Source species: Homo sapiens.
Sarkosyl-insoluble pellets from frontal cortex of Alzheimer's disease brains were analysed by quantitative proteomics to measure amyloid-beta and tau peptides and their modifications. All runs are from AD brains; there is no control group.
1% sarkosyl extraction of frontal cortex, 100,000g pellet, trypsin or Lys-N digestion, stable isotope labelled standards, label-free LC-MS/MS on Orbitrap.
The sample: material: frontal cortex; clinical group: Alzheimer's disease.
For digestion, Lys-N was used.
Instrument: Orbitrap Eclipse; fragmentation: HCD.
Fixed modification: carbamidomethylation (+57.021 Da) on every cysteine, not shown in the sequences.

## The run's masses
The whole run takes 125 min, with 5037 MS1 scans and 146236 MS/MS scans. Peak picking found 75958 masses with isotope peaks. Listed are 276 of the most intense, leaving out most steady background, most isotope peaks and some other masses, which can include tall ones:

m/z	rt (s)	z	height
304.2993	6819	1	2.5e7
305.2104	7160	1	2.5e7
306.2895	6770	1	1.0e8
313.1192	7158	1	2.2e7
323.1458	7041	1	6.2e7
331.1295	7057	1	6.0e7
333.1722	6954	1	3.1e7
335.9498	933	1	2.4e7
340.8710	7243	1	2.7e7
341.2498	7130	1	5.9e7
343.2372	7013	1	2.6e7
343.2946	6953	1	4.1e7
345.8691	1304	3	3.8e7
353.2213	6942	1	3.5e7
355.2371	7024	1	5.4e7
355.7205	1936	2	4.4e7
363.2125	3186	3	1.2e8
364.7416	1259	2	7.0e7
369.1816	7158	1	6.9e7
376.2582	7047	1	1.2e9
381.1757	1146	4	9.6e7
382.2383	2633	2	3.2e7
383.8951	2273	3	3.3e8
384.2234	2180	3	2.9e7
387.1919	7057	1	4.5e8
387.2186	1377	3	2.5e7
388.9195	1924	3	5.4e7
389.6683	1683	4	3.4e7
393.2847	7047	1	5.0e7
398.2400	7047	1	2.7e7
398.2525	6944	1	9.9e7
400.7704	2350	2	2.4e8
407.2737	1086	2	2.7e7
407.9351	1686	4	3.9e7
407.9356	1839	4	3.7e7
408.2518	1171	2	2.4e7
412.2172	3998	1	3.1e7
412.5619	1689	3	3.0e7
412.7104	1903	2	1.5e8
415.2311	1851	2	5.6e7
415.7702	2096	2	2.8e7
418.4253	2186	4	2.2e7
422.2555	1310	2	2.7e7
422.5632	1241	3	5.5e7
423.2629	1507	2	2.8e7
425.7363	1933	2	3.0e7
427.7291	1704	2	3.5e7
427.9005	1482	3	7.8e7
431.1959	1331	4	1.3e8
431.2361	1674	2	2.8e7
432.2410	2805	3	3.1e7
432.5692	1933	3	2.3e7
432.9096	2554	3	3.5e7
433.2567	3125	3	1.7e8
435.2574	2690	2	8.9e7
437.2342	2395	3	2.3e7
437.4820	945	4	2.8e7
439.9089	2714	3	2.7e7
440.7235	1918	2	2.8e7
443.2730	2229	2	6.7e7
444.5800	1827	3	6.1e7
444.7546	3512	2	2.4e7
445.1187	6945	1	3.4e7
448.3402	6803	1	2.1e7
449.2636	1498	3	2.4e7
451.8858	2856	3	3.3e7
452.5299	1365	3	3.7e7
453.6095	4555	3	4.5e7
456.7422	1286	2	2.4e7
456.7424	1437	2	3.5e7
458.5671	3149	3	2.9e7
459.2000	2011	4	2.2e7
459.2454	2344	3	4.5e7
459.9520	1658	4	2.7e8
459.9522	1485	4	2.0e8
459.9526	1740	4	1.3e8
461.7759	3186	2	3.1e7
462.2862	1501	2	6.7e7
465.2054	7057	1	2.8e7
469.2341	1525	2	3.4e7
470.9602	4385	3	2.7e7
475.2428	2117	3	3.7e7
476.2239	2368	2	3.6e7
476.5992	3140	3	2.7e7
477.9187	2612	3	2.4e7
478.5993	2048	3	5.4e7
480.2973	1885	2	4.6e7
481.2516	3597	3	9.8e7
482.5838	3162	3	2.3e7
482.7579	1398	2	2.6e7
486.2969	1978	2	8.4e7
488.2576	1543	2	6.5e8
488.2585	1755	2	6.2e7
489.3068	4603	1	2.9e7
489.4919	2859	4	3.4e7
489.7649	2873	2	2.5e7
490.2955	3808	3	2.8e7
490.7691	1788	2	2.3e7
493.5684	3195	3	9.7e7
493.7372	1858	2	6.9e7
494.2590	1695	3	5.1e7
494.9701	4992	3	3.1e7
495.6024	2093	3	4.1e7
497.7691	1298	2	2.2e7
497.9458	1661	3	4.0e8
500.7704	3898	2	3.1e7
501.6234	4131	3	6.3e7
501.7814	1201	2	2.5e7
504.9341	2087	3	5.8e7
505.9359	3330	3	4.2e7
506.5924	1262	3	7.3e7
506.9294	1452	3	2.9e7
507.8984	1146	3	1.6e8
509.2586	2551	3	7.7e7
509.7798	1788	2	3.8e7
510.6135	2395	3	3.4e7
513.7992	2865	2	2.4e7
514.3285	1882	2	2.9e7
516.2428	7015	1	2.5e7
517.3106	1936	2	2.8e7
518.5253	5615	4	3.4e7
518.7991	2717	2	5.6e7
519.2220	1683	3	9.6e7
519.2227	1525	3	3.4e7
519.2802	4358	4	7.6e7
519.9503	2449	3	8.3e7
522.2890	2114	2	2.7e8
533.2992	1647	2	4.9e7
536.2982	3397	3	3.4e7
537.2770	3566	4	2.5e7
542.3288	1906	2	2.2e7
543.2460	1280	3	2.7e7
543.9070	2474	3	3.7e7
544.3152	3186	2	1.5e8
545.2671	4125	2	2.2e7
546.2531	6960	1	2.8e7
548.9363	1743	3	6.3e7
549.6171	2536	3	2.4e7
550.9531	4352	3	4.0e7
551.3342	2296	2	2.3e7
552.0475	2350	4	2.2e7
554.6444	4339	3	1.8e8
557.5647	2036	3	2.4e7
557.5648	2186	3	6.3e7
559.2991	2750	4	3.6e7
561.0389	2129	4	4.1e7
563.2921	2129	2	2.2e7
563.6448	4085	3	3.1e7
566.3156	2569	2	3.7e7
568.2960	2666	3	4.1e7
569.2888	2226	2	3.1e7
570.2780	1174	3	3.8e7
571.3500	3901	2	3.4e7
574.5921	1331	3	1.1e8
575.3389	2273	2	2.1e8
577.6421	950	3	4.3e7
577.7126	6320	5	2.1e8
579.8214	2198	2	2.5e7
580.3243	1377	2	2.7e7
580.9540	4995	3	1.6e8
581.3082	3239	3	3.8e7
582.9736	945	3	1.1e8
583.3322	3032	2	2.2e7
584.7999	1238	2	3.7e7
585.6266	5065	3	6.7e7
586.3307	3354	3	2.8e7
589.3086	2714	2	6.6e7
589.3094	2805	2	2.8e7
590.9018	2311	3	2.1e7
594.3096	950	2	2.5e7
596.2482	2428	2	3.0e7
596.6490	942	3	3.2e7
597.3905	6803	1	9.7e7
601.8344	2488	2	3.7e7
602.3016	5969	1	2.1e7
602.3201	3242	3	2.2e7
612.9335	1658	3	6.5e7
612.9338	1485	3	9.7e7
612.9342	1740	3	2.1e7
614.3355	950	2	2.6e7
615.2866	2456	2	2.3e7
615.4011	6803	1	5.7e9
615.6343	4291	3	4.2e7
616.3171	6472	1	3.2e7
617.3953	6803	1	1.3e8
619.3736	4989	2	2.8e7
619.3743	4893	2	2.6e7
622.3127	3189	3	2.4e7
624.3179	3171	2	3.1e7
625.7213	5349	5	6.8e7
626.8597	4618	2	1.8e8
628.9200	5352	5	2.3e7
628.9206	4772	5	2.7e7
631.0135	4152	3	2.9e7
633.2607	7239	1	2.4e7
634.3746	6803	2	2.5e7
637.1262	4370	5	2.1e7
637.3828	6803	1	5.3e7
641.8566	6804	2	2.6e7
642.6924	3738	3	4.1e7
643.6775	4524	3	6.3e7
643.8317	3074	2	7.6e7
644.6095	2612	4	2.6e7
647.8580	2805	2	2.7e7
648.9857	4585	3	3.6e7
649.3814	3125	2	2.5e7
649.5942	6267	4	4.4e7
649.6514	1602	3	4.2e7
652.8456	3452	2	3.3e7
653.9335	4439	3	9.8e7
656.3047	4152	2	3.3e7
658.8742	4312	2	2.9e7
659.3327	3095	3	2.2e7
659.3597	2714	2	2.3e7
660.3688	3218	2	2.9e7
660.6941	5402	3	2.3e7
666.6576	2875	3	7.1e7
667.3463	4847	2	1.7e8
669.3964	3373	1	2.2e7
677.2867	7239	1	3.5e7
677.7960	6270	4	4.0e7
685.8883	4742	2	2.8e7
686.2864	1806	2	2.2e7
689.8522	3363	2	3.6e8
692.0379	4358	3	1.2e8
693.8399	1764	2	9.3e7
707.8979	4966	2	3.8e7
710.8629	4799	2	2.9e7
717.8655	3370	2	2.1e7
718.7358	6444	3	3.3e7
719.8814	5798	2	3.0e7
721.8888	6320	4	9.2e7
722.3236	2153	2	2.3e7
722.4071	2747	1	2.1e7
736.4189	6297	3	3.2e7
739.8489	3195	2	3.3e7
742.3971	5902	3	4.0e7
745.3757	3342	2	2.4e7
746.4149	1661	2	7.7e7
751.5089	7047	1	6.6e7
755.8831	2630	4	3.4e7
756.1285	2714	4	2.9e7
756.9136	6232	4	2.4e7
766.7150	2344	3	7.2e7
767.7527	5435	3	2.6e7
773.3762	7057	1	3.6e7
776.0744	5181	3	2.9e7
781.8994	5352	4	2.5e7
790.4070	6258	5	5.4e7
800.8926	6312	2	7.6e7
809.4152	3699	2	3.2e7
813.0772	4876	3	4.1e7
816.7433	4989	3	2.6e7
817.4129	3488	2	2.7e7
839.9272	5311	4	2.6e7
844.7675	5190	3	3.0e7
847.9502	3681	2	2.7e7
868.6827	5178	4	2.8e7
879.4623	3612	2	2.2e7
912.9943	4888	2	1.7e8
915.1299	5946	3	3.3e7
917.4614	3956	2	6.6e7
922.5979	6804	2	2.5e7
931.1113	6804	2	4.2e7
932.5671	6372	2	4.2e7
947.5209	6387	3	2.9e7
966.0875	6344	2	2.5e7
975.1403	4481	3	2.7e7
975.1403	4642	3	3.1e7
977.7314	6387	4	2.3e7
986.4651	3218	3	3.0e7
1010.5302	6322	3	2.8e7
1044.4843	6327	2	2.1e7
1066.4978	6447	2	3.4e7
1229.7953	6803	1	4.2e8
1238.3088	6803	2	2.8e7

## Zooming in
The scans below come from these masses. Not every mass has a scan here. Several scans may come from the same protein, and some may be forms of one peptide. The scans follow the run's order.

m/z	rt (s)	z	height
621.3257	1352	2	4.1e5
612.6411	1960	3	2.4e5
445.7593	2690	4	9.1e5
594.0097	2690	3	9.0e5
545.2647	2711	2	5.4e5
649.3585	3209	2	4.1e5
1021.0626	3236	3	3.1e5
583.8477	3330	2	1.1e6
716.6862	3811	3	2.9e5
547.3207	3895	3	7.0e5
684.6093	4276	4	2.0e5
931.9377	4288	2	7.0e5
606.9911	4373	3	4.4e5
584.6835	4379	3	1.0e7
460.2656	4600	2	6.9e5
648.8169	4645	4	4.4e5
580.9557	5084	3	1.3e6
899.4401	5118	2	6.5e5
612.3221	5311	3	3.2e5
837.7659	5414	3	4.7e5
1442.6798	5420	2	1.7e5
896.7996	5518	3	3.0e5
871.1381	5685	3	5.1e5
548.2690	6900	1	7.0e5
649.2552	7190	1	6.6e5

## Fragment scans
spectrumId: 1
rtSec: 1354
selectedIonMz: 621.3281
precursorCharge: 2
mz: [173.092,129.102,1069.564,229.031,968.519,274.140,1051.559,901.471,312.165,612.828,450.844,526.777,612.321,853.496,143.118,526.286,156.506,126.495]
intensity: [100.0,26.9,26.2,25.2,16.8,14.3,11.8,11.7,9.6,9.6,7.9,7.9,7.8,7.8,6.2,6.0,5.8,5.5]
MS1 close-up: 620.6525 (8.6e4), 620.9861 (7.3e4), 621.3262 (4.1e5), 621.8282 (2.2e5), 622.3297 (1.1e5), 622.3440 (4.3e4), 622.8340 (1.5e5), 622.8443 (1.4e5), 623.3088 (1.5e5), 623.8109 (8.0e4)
Fragment matches: 173.092 (y2); 274.140 (y3); 853.496 (b9); 968.519 (b10); 1069.564 (b11); 1051.559 (b11-18); 526.286 (b11-18^2+); 526.777 (b11-17^2+); 612.321 (p-18^2+); 612.828 (p-18^2+ isotope)
Proposed sequence: KGGNPTKGLDTPG (probable)

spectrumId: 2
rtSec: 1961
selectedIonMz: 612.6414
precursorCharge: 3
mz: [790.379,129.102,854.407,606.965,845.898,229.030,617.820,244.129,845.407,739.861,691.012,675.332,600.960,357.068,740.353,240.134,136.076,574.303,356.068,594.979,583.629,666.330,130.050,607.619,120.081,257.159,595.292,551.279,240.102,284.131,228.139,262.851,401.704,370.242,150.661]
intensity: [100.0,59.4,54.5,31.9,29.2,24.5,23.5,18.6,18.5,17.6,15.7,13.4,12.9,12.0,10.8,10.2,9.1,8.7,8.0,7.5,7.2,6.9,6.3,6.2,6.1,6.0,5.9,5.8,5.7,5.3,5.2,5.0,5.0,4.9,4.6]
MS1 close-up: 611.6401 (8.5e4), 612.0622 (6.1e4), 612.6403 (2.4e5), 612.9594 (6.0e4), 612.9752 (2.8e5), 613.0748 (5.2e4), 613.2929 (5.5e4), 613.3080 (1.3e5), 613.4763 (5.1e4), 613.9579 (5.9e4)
Fragment matches: 574.303 (y10^2+); 617.820 (y11^2+); 675.332 (y12^2+); 739.861 (y13^2+); 790.379 (y14^2+); 854.407 (y15^2+); 257.159 (b2); 244.129 (b4^2+); 401.704 (b7^2+); 666.330 (y12-18^2+); 845.407 (y15-18^2+); 845.898 (y15-17^2+); 240.134 (b2-17); 120.081 (b2-18^2+); 606.965 (p-17^3+)
Proposed sequence: KQTEDSLASERDRLTS (probable)

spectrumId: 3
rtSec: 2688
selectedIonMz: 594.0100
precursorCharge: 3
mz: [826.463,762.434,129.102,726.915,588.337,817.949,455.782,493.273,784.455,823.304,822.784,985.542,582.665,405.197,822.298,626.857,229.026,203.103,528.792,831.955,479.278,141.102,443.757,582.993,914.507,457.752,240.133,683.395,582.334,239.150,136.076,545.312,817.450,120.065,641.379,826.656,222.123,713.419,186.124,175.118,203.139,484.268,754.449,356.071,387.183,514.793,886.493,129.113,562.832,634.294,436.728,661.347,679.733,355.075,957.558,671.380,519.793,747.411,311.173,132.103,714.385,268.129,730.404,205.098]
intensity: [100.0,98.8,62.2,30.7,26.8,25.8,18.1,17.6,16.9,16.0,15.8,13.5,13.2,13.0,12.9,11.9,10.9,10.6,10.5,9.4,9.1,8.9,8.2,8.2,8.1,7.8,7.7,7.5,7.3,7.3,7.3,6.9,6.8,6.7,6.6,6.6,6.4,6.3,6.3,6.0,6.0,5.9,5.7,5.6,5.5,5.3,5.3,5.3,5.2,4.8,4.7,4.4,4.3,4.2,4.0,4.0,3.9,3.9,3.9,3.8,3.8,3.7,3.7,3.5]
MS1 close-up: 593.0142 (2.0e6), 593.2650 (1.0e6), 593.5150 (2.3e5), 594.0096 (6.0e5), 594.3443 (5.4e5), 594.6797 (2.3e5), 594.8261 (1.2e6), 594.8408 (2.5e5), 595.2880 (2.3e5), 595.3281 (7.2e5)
Fragment matches: 175.118 (y1); 641.379 (y5); 754.449 (y6); 455.782 (y7^2+); 562.832 (y9^2+); 626.857 (y10^2+); 683.395 (y11^2+); 726.915 (y12^2+); 762.434 (y13^2+); 826.463 (y14^2+); 817.450 (y14-18^2+); 817.949 (y14-17^2+); 239.150 (b2-18); 240.133 (b2-17); 311.173 (b3-17); 588.337 (p-17^3+); 129.113 (R immonium)
Proposed sequence: KQASLQVDRLPQQIR (secure)

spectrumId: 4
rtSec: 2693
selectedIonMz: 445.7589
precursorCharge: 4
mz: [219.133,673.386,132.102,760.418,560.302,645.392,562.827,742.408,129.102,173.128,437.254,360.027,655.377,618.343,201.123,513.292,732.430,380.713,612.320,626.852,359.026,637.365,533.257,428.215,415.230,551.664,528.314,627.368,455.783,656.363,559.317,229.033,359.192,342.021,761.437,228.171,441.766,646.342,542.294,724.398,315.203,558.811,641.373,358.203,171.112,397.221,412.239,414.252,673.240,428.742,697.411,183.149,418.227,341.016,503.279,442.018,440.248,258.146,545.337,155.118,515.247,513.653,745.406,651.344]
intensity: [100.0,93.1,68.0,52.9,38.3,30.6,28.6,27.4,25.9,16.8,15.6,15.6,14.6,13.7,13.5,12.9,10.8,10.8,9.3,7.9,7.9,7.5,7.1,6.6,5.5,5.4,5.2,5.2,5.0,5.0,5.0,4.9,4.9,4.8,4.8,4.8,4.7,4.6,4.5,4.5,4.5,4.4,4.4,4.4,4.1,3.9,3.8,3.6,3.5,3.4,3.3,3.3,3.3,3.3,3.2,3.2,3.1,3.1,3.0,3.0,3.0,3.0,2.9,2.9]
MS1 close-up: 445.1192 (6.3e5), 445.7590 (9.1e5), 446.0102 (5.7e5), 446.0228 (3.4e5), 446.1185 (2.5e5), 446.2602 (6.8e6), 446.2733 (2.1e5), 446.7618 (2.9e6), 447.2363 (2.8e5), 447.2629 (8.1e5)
The same neutral mass as scan 3, in a different charge state and at about the same time. Recurring here: scan 3's y5, y7^2+, y9^2+ and y10^2+.
Fragment matches: 641.373 (y5); 455.783 (y7^2+); 513.292 (y8^2+); 562.827 (y9^2+); 626.852 (y10^2+); 415.230 (b4); 528.314 (b5); 656.363 (b6); 618.343 (y10-17^2+); 397.221 (b4-18)
Proposed sequence: KQASLQVDRLPQQIR (probable)
Probably co-isolated: KVSSTGLSL, 2+, precursor 446.26. Ions: 132.102 (y1); 219.133 (y2); 228.171 (b2); 315.203 (b3); 503.279 (b5); 560.302 (b6); 673.386 (b7); 760.418 (b8)

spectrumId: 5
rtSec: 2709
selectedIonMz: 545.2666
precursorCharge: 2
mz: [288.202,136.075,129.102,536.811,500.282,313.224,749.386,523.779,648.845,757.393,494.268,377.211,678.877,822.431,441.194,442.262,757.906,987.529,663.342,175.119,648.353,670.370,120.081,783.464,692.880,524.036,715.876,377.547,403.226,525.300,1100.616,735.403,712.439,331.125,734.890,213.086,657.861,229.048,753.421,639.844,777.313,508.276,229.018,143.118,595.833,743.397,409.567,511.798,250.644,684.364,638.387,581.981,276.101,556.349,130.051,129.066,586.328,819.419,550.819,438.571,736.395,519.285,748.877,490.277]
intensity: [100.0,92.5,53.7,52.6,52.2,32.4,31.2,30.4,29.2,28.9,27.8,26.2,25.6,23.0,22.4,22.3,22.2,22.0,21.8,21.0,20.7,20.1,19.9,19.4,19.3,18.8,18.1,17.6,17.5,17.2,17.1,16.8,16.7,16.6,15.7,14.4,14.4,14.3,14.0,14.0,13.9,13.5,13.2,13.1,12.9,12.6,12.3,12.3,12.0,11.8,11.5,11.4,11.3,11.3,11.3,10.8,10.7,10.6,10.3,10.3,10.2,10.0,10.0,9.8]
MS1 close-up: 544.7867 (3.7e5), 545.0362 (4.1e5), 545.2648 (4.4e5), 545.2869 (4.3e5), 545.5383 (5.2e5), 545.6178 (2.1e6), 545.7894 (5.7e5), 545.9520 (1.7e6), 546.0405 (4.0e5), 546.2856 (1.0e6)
Fragment matches: 777.313 (y7); 313.224 (b3); 525.300 (b5); 638.387 (b6); 753.421 (b7); 377.211 (b7^2+); 508.276 (b5-17); 735.403 (b7-18); 736.395 (b7-17)
Proposed sequence: KAIPDLDCAS (probable)
Probably co-isolated: KKADIGVAM(ox)GIAGSDVS, 3+, precursor 545.62. Ions: 556.349 (b5); 712.439 (b7); 987.529 (b10); 1100.616 (b11)

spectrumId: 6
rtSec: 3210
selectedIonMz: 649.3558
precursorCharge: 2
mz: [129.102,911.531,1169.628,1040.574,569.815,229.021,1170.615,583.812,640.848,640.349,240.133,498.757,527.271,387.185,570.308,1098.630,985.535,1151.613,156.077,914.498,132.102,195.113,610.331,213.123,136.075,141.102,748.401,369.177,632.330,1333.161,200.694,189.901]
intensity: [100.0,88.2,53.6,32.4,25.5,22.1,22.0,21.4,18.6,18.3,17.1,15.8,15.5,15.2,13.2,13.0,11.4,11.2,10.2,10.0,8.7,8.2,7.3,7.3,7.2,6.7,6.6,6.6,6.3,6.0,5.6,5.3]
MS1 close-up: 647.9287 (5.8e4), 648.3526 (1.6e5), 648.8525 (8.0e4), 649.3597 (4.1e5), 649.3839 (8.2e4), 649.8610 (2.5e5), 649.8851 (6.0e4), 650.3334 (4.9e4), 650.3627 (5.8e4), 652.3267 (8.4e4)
Fragment matches: 132.102 (y1); 911.531 (y8); 1040.574 (y9); 1169.628 (y10); 387.185 (b3); 498.757 (b8^2+); 527.271 (b9^2+); 583.812 (b10^2+); 1151.613 (y10-18); 240.133 (b2-18); 369.177 (b3-18); 640.349 (p-18^2+); 640.848 (p-17^2+); 610.331 (int. PQRLD)
Proposed sequence: KEEPQRLDGLL (secure)

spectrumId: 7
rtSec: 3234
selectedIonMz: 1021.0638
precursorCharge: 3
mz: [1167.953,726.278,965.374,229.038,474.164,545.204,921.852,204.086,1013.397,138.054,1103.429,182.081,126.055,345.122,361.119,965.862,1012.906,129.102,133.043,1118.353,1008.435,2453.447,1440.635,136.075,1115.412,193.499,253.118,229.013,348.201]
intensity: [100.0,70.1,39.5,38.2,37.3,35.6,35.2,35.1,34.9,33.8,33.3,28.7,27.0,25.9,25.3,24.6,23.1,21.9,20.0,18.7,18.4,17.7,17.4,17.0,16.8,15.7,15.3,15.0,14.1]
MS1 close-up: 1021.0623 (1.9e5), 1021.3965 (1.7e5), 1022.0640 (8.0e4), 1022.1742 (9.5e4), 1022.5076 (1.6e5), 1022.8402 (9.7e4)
Fragment matches: 182.081 (y1); 253.118 (y2); 726.278 (y6); 1115.412 (b9); 921.852 (b16^2+); 965.374 (b17^2+); 1103.429 (b19^2+); 1167.953 (b20^2+); 1012.906 (b18-18^2+); 1013.397 (b18-17^2+); 345.122 (int. PSC); 361.119 (int. CEA); 474.164 (int. EPSC); 545.204 (int. PSCEA); 133.043 (C(cam) immonium); 136.075 (Y immonium)
Proposed sequence: KCTCDETGYSGATCHNSIYEPSCEAY via the M+1 peak (probable)

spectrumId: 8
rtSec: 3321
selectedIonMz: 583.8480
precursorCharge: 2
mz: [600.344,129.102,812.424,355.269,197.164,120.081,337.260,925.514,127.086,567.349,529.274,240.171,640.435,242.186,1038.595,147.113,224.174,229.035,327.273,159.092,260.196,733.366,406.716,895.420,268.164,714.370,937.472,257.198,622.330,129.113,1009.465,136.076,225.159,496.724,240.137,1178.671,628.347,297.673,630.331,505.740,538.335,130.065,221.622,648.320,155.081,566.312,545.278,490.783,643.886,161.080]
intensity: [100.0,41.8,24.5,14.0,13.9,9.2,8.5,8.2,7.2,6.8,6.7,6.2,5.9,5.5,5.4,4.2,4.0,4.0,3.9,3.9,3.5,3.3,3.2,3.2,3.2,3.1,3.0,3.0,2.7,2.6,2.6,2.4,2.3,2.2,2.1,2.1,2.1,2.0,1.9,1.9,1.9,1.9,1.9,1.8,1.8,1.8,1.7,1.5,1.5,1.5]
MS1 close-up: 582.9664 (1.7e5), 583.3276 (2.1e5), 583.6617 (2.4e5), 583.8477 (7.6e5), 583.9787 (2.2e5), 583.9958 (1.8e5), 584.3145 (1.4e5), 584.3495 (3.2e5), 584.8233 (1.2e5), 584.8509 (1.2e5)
Fragment matches: 600.344 (y5); 812.424 (y7); 406.716 (y7^2+); 925.514 (y8); 1038.595 (y9); 242.186 (b2); 355.269 (b3); 567.349 (b5); 224.174 (b2-18); 225.159 (b2-17); 337.260 (b3-18); 327.273 (a3); 129.113 (R immonium)
Proposed sequence: KLIPDPRNLT (probable)
Probably co-isolated: KHNELTGDNVGPLILK, 3+, precursor 583.33. Ions: 147.113 (y1); 260.196 (y2); 622.330 (b5); 640.435 (y6); 895.420 (b8); 1009.465 (b9)

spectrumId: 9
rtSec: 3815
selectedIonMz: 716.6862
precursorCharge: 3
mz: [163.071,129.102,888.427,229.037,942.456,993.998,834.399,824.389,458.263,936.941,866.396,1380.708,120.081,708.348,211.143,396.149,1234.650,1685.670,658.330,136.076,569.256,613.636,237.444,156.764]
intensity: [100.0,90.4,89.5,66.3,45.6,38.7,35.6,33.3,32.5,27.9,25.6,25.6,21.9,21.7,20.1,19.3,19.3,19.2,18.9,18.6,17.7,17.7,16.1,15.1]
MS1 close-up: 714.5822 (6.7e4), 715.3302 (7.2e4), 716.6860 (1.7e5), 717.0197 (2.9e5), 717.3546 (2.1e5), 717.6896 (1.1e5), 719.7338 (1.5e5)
Fragment matches: 163.071 (y2); 458.263 (b4); 942.456 (b9); 1380.708 (b13); 888.427 (b16^2+); 936.941 (b17^2+); 396.149 (int. HEE)
Proposed sequence: KTLDGPESNPLEVHEEPLSG (probable)

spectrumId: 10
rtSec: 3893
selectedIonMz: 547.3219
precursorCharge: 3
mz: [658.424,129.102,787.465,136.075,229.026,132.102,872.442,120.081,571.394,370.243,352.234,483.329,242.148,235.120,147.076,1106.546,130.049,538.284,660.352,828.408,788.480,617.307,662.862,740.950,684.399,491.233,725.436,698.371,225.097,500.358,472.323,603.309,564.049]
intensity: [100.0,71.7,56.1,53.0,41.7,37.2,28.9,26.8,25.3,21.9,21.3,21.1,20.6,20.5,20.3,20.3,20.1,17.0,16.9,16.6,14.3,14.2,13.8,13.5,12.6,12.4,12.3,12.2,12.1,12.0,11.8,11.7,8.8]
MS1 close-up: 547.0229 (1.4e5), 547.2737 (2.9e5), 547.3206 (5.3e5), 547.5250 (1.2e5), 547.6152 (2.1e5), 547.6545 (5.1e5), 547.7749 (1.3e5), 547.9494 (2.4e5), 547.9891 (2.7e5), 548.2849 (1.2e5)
Fragment matches: 132.102 (y1); 472.323 (y4); 571.394 (y5); 658.424 (y6); 787.465 (y7); 370.243 (b3); 483.329 (b4); 725.436 (b6); 662.862 (b11^2+); 352.234 (b3-18)
Proposed sequence: KLQLQNQESVRALL (secure)

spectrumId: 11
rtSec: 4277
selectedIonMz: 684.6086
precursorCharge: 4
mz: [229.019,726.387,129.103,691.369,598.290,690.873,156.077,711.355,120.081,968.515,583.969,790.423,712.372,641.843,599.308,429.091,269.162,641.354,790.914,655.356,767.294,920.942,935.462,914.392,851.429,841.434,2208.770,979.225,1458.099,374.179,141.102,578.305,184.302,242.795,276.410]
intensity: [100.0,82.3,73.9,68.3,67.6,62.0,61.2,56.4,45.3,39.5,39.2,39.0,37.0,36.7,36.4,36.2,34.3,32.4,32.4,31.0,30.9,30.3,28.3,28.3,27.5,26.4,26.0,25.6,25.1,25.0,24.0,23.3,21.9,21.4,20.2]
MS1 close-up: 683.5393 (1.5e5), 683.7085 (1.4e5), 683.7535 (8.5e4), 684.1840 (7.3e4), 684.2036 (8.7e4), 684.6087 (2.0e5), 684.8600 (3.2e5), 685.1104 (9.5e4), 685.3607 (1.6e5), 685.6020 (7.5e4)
Fragment matches: 156.077 (y1); 269.162 (y2); 598.290 (y5); 711.355 (y6); 968.515 (y9); 655.356 (b11^2+); 690.873 (b12^2+); 726.387 (b13^2+); 790.423 (b14^2+); 120.081 (F immonium); 691.369 (b12^2+ isotope)
Proposed sequence: KAQIQQFHSQIAAQTSASVLAEELH (probable)

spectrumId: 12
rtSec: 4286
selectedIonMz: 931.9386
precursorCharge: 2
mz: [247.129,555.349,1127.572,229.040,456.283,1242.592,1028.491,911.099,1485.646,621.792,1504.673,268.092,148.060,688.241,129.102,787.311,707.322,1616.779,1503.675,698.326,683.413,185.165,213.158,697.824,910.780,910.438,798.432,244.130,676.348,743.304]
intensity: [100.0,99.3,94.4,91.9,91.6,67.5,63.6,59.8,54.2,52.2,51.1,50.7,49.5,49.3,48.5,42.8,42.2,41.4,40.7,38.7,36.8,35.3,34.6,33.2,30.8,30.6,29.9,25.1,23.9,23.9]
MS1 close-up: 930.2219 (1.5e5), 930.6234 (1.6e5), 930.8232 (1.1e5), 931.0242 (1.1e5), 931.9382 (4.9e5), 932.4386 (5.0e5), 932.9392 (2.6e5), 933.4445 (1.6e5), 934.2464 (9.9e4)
Fragment matches: 148.060 (y1); 247.129 (y2); 244.130 (b2); 456.283 (b4); 555.349 (b5); 683.413 (b6); 798.432 (b7); 1028.491 (b9); 1127.572 (b10); 1242.592 (b11); 621.792 (b11^2+); 1503.675 (b13); 1616.779 (b14); 1485.646 (b13-18); 185.165 (int. VI-28); 213.158 (int. VI); 1504.673 (b13 isotope)
Proposed sequence: KDVIVQDDDVDCTLVE (secure)

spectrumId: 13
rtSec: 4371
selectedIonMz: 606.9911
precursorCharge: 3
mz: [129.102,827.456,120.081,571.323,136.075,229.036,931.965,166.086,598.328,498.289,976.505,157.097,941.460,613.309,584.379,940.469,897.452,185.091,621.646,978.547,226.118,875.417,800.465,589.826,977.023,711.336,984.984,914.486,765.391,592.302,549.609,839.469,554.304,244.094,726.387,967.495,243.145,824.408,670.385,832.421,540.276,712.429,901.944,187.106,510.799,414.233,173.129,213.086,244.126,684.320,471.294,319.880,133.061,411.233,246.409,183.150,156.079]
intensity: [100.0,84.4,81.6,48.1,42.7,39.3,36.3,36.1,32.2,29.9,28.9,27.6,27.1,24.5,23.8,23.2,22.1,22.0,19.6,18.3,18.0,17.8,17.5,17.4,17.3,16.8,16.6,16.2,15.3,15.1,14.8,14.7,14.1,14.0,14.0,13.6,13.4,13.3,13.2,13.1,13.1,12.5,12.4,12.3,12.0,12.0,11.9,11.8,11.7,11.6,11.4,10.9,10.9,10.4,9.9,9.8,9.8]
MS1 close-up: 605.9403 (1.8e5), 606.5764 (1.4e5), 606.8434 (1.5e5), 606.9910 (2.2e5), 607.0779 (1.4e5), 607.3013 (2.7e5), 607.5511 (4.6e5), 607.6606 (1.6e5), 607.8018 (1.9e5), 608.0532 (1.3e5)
Fragment matches: 166.086 (y1); 765.391 (y6); 471.294 (b4); 584.379 (b5); 712.429 (b6); 827.456 (b7); 414.233 (b7^2+); 875.417 (y7-18); 120.081 (F immonium)
Proposed sequence: KTQLLQDVQDENKLF (probable)

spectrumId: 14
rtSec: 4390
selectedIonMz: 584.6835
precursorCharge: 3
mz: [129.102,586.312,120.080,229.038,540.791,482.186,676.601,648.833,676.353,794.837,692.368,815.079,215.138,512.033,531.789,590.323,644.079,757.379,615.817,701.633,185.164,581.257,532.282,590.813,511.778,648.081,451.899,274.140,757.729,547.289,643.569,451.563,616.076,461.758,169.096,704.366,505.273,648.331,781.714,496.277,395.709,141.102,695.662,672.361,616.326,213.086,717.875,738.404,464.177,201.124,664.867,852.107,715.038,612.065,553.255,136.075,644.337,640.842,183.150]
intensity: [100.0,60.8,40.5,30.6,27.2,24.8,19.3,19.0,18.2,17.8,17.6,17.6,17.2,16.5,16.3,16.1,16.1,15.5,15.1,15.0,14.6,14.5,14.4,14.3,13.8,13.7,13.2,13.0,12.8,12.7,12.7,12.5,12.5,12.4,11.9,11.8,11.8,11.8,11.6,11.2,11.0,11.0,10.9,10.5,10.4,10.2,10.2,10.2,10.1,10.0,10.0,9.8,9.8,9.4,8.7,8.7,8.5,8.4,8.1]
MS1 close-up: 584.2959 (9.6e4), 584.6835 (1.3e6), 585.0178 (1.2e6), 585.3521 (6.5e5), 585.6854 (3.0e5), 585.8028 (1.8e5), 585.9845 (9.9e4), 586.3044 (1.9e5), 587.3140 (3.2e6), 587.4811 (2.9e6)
Fragment matches: none made
Proposed sequence: none found

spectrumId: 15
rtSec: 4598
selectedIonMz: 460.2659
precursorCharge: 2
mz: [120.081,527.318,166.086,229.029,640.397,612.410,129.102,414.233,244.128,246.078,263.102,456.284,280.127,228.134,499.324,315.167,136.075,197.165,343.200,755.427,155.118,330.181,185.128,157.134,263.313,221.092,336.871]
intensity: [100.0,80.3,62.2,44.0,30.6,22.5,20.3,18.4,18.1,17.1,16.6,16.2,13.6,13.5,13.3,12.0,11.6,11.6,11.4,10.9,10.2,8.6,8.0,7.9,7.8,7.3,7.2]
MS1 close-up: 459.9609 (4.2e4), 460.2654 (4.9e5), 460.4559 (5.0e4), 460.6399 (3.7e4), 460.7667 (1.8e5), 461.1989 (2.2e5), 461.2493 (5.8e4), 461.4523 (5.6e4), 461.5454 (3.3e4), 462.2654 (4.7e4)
Fragment matches: 166.086 (y1); 280.127 (y2); 244.128 (b2); 343.200 (b3); 456.284 (b4); 527.318 (b5); 640.397 (b6); 263.102 (y2-17); 499.324 (a5); 612.410 (a6); 157.134 (int. IA-28); 185.128 (int. IA); 228.134 (int. LN); 120.081 (F immonium)
Proposed sequence: KDVIALNF (secure)

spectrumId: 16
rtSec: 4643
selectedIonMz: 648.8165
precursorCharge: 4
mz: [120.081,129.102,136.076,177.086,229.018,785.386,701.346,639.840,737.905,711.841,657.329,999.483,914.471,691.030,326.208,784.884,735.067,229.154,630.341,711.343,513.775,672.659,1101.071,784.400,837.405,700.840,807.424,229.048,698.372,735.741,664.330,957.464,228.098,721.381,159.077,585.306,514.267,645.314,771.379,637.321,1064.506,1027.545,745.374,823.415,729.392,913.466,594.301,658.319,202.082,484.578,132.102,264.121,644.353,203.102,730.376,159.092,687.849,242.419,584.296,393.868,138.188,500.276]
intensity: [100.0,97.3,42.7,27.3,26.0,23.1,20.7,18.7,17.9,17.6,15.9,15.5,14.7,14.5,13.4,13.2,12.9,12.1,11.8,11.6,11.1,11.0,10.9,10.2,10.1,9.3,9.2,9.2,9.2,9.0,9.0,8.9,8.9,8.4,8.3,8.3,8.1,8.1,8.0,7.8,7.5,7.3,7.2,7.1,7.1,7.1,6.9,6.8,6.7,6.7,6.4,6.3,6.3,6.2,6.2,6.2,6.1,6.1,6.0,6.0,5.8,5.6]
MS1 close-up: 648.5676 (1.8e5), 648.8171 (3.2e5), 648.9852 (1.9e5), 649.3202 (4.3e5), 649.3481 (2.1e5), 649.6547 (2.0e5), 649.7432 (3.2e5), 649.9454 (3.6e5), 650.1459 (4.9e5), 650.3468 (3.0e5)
Fragment matches: 203.102 (y2); 701.346 (y13^2+); 657.329 (b5); 1027.545 (b9); 514.267 (b9^2+); 664.330 (b11^2+); 957.464 (b17^2+); 1064.506 (b19^2+); 823.415 (b7-18); 999.483 (b18-17^2+); 120.081 (F immonium); 136.076 (Y immonium)
Proposed sequence: KLDHYPSVSYHLPSSSDTLFNSP via the M+1 peak (probable)

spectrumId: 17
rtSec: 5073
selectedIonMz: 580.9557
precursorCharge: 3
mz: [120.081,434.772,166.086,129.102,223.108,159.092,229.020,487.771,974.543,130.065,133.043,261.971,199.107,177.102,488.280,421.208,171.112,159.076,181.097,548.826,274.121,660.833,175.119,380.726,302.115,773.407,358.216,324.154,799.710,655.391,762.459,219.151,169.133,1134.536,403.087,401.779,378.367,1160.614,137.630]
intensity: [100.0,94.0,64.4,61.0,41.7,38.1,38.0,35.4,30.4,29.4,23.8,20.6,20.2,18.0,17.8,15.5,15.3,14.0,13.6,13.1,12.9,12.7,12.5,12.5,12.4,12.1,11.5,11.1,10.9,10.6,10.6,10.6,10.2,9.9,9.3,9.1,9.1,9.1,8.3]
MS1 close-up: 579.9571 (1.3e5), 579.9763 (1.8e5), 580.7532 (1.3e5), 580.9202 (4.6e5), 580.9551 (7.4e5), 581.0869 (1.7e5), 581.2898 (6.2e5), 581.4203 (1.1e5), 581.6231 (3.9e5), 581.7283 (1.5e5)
Fragment matches: 166.086 (y1); 223.108 (y2); 324.154 (y3); 421.208 (y4); 380.726 (b6^2+); 974.543 (b8); 487.771 (b8^2+); 1160.614 (b9); 660.833 (b10^2+); 159.076 (int. TG); 171.112 (int. PT-28); 181.097 (int. PT-18); 199.107 (int. PT); 302.115 (int. DW); 120.081 (F immonium); 133.043 (C(cam) immonium); 159.092 (W immonium)
Proposed sequence: KRSIQFVDWCPTGF (secure)

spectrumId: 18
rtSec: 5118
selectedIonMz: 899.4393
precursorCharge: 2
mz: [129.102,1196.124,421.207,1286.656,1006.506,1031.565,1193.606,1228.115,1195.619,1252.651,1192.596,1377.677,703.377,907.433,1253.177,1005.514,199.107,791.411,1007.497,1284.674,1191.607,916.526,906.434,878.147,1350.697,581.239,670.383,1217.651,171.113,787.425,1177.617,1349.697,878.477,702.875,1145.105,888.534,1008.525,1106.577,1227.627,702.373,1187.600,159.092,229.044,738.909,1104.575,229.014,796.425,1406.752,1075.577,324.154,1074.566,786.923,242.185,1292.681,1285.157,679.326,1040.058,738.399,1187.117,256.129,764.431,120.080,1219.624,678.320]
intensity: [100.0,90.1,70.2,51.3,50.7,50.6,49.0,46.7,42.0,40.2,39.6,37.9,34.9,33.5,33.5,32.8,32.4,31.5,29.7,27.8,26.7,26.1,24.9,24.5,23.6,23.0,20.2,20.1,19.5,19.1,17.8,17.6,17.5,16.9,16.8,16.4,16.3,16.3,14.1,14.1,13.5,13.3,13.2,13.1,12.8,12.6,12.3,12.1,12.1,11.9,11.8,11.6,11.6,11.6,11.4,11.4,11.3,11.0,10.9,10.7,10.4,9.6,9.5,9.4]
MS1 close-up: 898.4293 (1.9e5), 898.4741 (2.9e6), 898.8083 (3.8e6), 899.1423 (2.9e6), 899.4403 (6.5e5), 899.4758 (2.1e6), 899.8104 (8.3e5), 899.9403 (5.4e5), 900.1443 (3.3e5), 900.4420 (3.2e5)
Fragment matches: none made
Proposed sequence: no reliable match

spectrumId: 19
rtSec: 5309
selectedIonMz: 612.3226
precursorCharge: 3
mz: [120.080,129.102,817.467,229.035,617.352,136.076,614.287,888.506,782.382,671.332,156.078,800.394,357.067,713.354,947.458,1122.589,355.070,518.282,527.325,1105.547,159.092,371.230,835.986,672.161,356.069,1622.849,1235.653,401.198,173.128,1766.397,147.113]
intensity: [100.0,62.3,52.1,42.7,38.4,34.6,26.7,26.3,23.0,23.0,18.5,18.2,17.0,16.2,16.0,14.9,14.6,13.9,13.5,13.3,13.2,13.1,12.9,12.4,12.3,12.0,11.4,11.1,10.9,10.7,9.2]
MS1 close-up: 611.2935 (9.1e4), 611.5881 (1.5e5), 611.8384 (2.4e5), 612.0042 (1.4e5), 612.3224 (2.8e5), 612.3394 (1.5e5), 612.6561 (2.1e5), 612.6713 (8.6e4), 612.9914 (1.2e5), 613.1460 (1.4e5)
Fragment matches: 147.113 (y1); 518.282 (y4); 617.352 (y5); 817.467 (y7); 888.506 (y8); 614.287 (b5); 713.354 (b6); 800.394 (b7); 947.458 (b8); 129.102 (y1-18); 371.230 (y3-18); 120.080 (b2-18^2+); 782.382 (b7-18)
Proposed sequence: KQNDQVSFASLVEELK (secure)

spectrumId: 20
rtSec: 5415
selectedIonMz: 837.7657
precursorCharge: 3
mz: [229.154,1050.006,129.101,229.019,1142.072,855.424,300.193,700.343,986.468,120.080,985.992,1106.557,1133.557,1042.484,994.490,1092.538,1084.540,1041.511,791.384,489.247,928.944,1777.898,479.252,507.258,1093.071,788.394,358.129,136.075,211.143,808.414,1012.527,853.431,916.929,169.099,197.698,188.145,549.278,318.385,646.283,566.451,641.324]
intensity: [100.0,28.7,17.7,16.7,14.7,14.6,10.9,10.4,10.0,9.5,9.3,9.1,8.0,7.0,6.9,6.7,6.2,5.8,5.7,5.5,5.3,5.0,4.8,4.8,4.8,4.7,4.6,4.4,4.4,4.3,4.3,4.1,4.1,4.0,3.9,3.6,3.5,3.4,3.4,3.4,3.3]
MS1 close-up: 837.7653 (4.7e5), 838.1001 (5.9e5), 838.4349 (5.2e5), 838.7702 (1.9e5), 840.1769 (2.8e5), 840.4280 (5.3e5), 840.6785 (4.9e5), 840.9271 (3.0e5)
Fragment matches: 229.154 (y2); 300.193 (y3); 507.258 (b4); 808.414 (b7); 791.384 (b14^2+); 855.424 (b15^2+); 928.944 (b16^2+); 985.992 (b17^2+); 1050.006 (b18^2+); 1106.557 (b19^2+); 1142.072 (b20^2+); 211.143 (y2-18); 1012.527 (y9-17); 994.490 (y18-17^2+); 489.247 (b4-18); 1041.511 (b18-17^2+); 1133.557 (b20-17^2+); 169.099 (int. AP); 120.080 (F immonium); 136.075 (Y immonium)
Proposed sequence: KYNTPGFTGCLSRVQFNQIAPL (probable)

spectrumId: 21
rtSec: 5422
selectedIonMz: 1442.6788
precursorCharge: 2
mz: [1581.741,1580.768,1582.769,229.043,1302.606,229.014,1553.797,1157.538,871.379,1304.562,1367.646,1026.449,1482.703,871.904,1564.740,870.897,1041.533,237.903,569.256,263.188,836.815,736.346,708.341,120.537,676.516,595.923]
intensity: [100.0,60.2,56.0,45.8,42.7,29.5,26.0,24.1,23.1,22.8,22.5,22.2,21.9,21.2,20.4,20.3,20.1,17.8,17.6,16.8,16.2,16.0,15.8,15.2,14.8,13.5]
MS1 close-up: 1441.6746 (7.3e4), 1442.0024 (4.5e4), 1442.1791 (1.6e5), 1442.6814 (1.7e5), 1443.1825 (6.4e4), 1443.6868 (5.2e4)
Fragment matches: 1302.606 (y12); 1041.533 (b9); 1367.646 (b11); 1580.768 (b13); 569.256 (int. PVADAD)
Proposed sequence: KLLNQEEGEYYNVPVADADNCSLLQ via the M+2 peak (uncertain)

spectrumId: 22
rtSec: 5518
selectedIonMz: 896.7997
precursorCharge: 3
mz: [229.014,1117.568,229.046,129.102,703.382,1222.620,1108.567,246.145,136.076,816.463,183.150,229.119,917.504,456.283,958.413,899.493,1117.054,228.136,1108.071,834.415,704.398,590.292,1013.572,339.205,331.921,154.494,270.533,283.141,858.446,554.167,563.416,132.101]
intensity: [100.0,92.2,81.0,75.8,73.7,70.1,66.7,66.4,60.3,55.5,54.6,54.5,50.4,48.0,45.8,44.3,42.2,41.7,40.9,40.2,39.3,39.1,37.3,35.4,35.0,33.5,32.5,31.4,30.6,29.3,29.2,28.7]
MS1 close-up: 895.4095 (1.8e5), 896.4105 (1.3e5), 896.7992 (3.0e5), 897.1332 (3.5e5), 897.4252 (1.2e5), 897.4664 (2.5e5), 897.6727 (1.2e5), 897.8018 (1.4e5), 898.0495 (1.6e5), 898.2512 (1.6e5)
Fragment matches: 246.145 (y2); 456.283 (y4); 1013.572 (y9); 590.292 (b5); 703.382 (b6); 816.463 (b7); 917.504 (b8); 1117.054 (b21^2+); 228.136 (y2-18); 229.119 (y2-17); 899.493 (b8-18); 339.205 (int. PLQ)
Proposed sequence: KENFAILTIDGDEASAVRTNSPLQV (probable)

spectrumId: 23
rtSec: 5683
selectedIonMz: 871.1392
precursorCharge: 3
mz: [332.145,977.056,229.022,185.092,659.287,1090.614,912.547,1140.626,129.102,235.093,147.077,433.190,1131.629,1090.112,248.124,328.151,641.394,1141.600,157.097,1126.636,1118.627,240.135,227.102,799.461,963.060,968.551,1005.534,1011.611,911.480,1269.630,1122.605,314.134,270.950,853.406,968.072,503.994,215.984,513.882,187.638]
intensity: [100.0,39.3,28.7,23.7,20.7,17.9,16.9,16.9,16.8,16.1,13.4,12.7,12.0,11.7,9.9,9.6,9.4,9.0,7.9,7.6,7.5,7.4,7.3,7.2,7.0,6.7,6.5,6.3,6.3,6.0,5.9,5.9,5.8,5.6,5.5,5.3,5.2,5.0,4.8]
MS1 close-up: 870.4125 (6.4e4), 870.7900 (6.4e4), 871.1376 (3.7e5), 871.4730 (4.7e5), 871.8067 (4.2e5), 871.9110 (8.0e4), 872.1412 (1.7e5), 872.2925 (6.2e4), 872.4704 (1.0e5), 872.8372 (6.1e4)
Fragment matches: 235.093 (y2); 332.145 (y3); 433.190 (y4); 659.287 (y6); 641.394 (b6); 799.461 (b8); 912.547 (b9); 1011.611 (b10); 977.056 (b19^2+); 1090.112 (b21^2+); 1140.626 (b22^2+); 314.134 (y3-18); 240.135 (b2-17); 968.551 (b19-17^2+); 1131.629 (b22-18^2+); 157.097 (int. PS-28); 185.092 (int. PS); 227.102 (int. EP); 328.151 (int. PET); 1090.614 (b21^2+ isotope)
Proposed sequence: KQIASLTGLVQSALLRGSEPETPSE (probable)

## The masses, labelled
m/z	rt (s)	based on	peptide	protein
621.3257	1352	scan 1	KGGNPTKGLDTPG	SRCIN1
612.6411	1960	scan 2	KQTEDSLASERDRLTS	KTN1
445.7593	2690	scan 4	KQASLQVDRLPQQIR	CNTNAP2
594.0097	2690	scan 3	KQASLQVDRLPQQIR	CNTNAP2
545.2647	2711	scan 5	KAIPDLDCAS	SRCIN1
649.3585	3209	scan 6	KEEPQRLDGLL	SRCIN1
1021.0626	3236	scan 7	KCTCDETGYSGATCHNSIYEPSCEAY via the M+1 peak	CNTNAP2
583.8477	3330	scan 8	KLIPDPRNLT	PRKCG
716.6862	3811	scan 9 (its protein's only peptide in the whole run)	KTLDGPESNPLEVHEEPLSG	RFTN1 (rests on one peptide)
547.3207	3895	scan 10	KLQLQNQESVRALL	SRCIN1
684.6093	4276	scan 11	KAQIQQFHSQIAAQTSASVLAEELH	KTN1
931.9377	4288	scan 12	KDVIVQDDDVDCTLVE	PRKCG
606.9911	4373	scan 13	KTQLLQDVQDENKLF	KTN1
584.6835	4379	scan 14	no label	-
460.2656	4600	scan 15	KDVIALNF	CNTNAP2
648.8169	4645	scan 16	KLDHYPSVSYHLPSSSDTLFNSP via the M+1 peak	CNTNAP2
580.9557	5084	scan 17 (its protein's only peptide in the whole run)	KRSIQFVDWCPTGF	TUBA1B (or a close relative) (rests on one peptide)
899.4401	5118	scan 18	no label	-
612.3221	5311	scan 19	KQNDQVSFASLVEELK	KTN1
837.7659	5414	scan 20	KYNTPGFTGCLSRVQFNQIAPL	CNTNAP2
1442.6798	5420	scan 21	KLLNQEEGEYYNVPVADADNCSLLQ via the M+2 peak (uncertain)	PRKCG, if the peptide is right
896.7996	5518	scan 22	KENFAILTIDGDEASAVRTNSPLQV	CNTNAP2
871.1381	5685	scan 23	KQIASLTGLVQSALLRGSEPETPSE	SRCIN1
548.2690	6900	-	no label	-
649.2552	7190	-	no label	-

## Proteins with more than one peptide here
- Scans 1, 5, 6, 10 and 23: 5 peptides of SRC kinase signaling inhibitor 1 (SRCIN1, Q9C0H9). These scans cover residues 575-599, 673-686, 802-812, 886-898 and 943-952 of its 1183 residues.
- Scans 2, 11, 13 and 19: 4 peptides of Kinectin (KTN1, Q86UP2). These scans cover residues 582-606, 617-632, 785-800 and 959-973 of its 1357 residues.
- Scans 3, 4, 7, 15, 16, 20 and 22: 6 peptides of Contactin-associated protein-like 2 (CNTNAP2, Q9UHC6). These scans cover residues 209-216, 466-490, 577-602, 892-906, 1127-1149 and 1169-1190 of its 1331 residues.
- Scans 8 and 12: 2 peptides of Protein kinase C gamma type (PRKCG, P05129). These scans cover residues 199-208 and 384-399 of its 697 residues. Scan 21 may belong here too.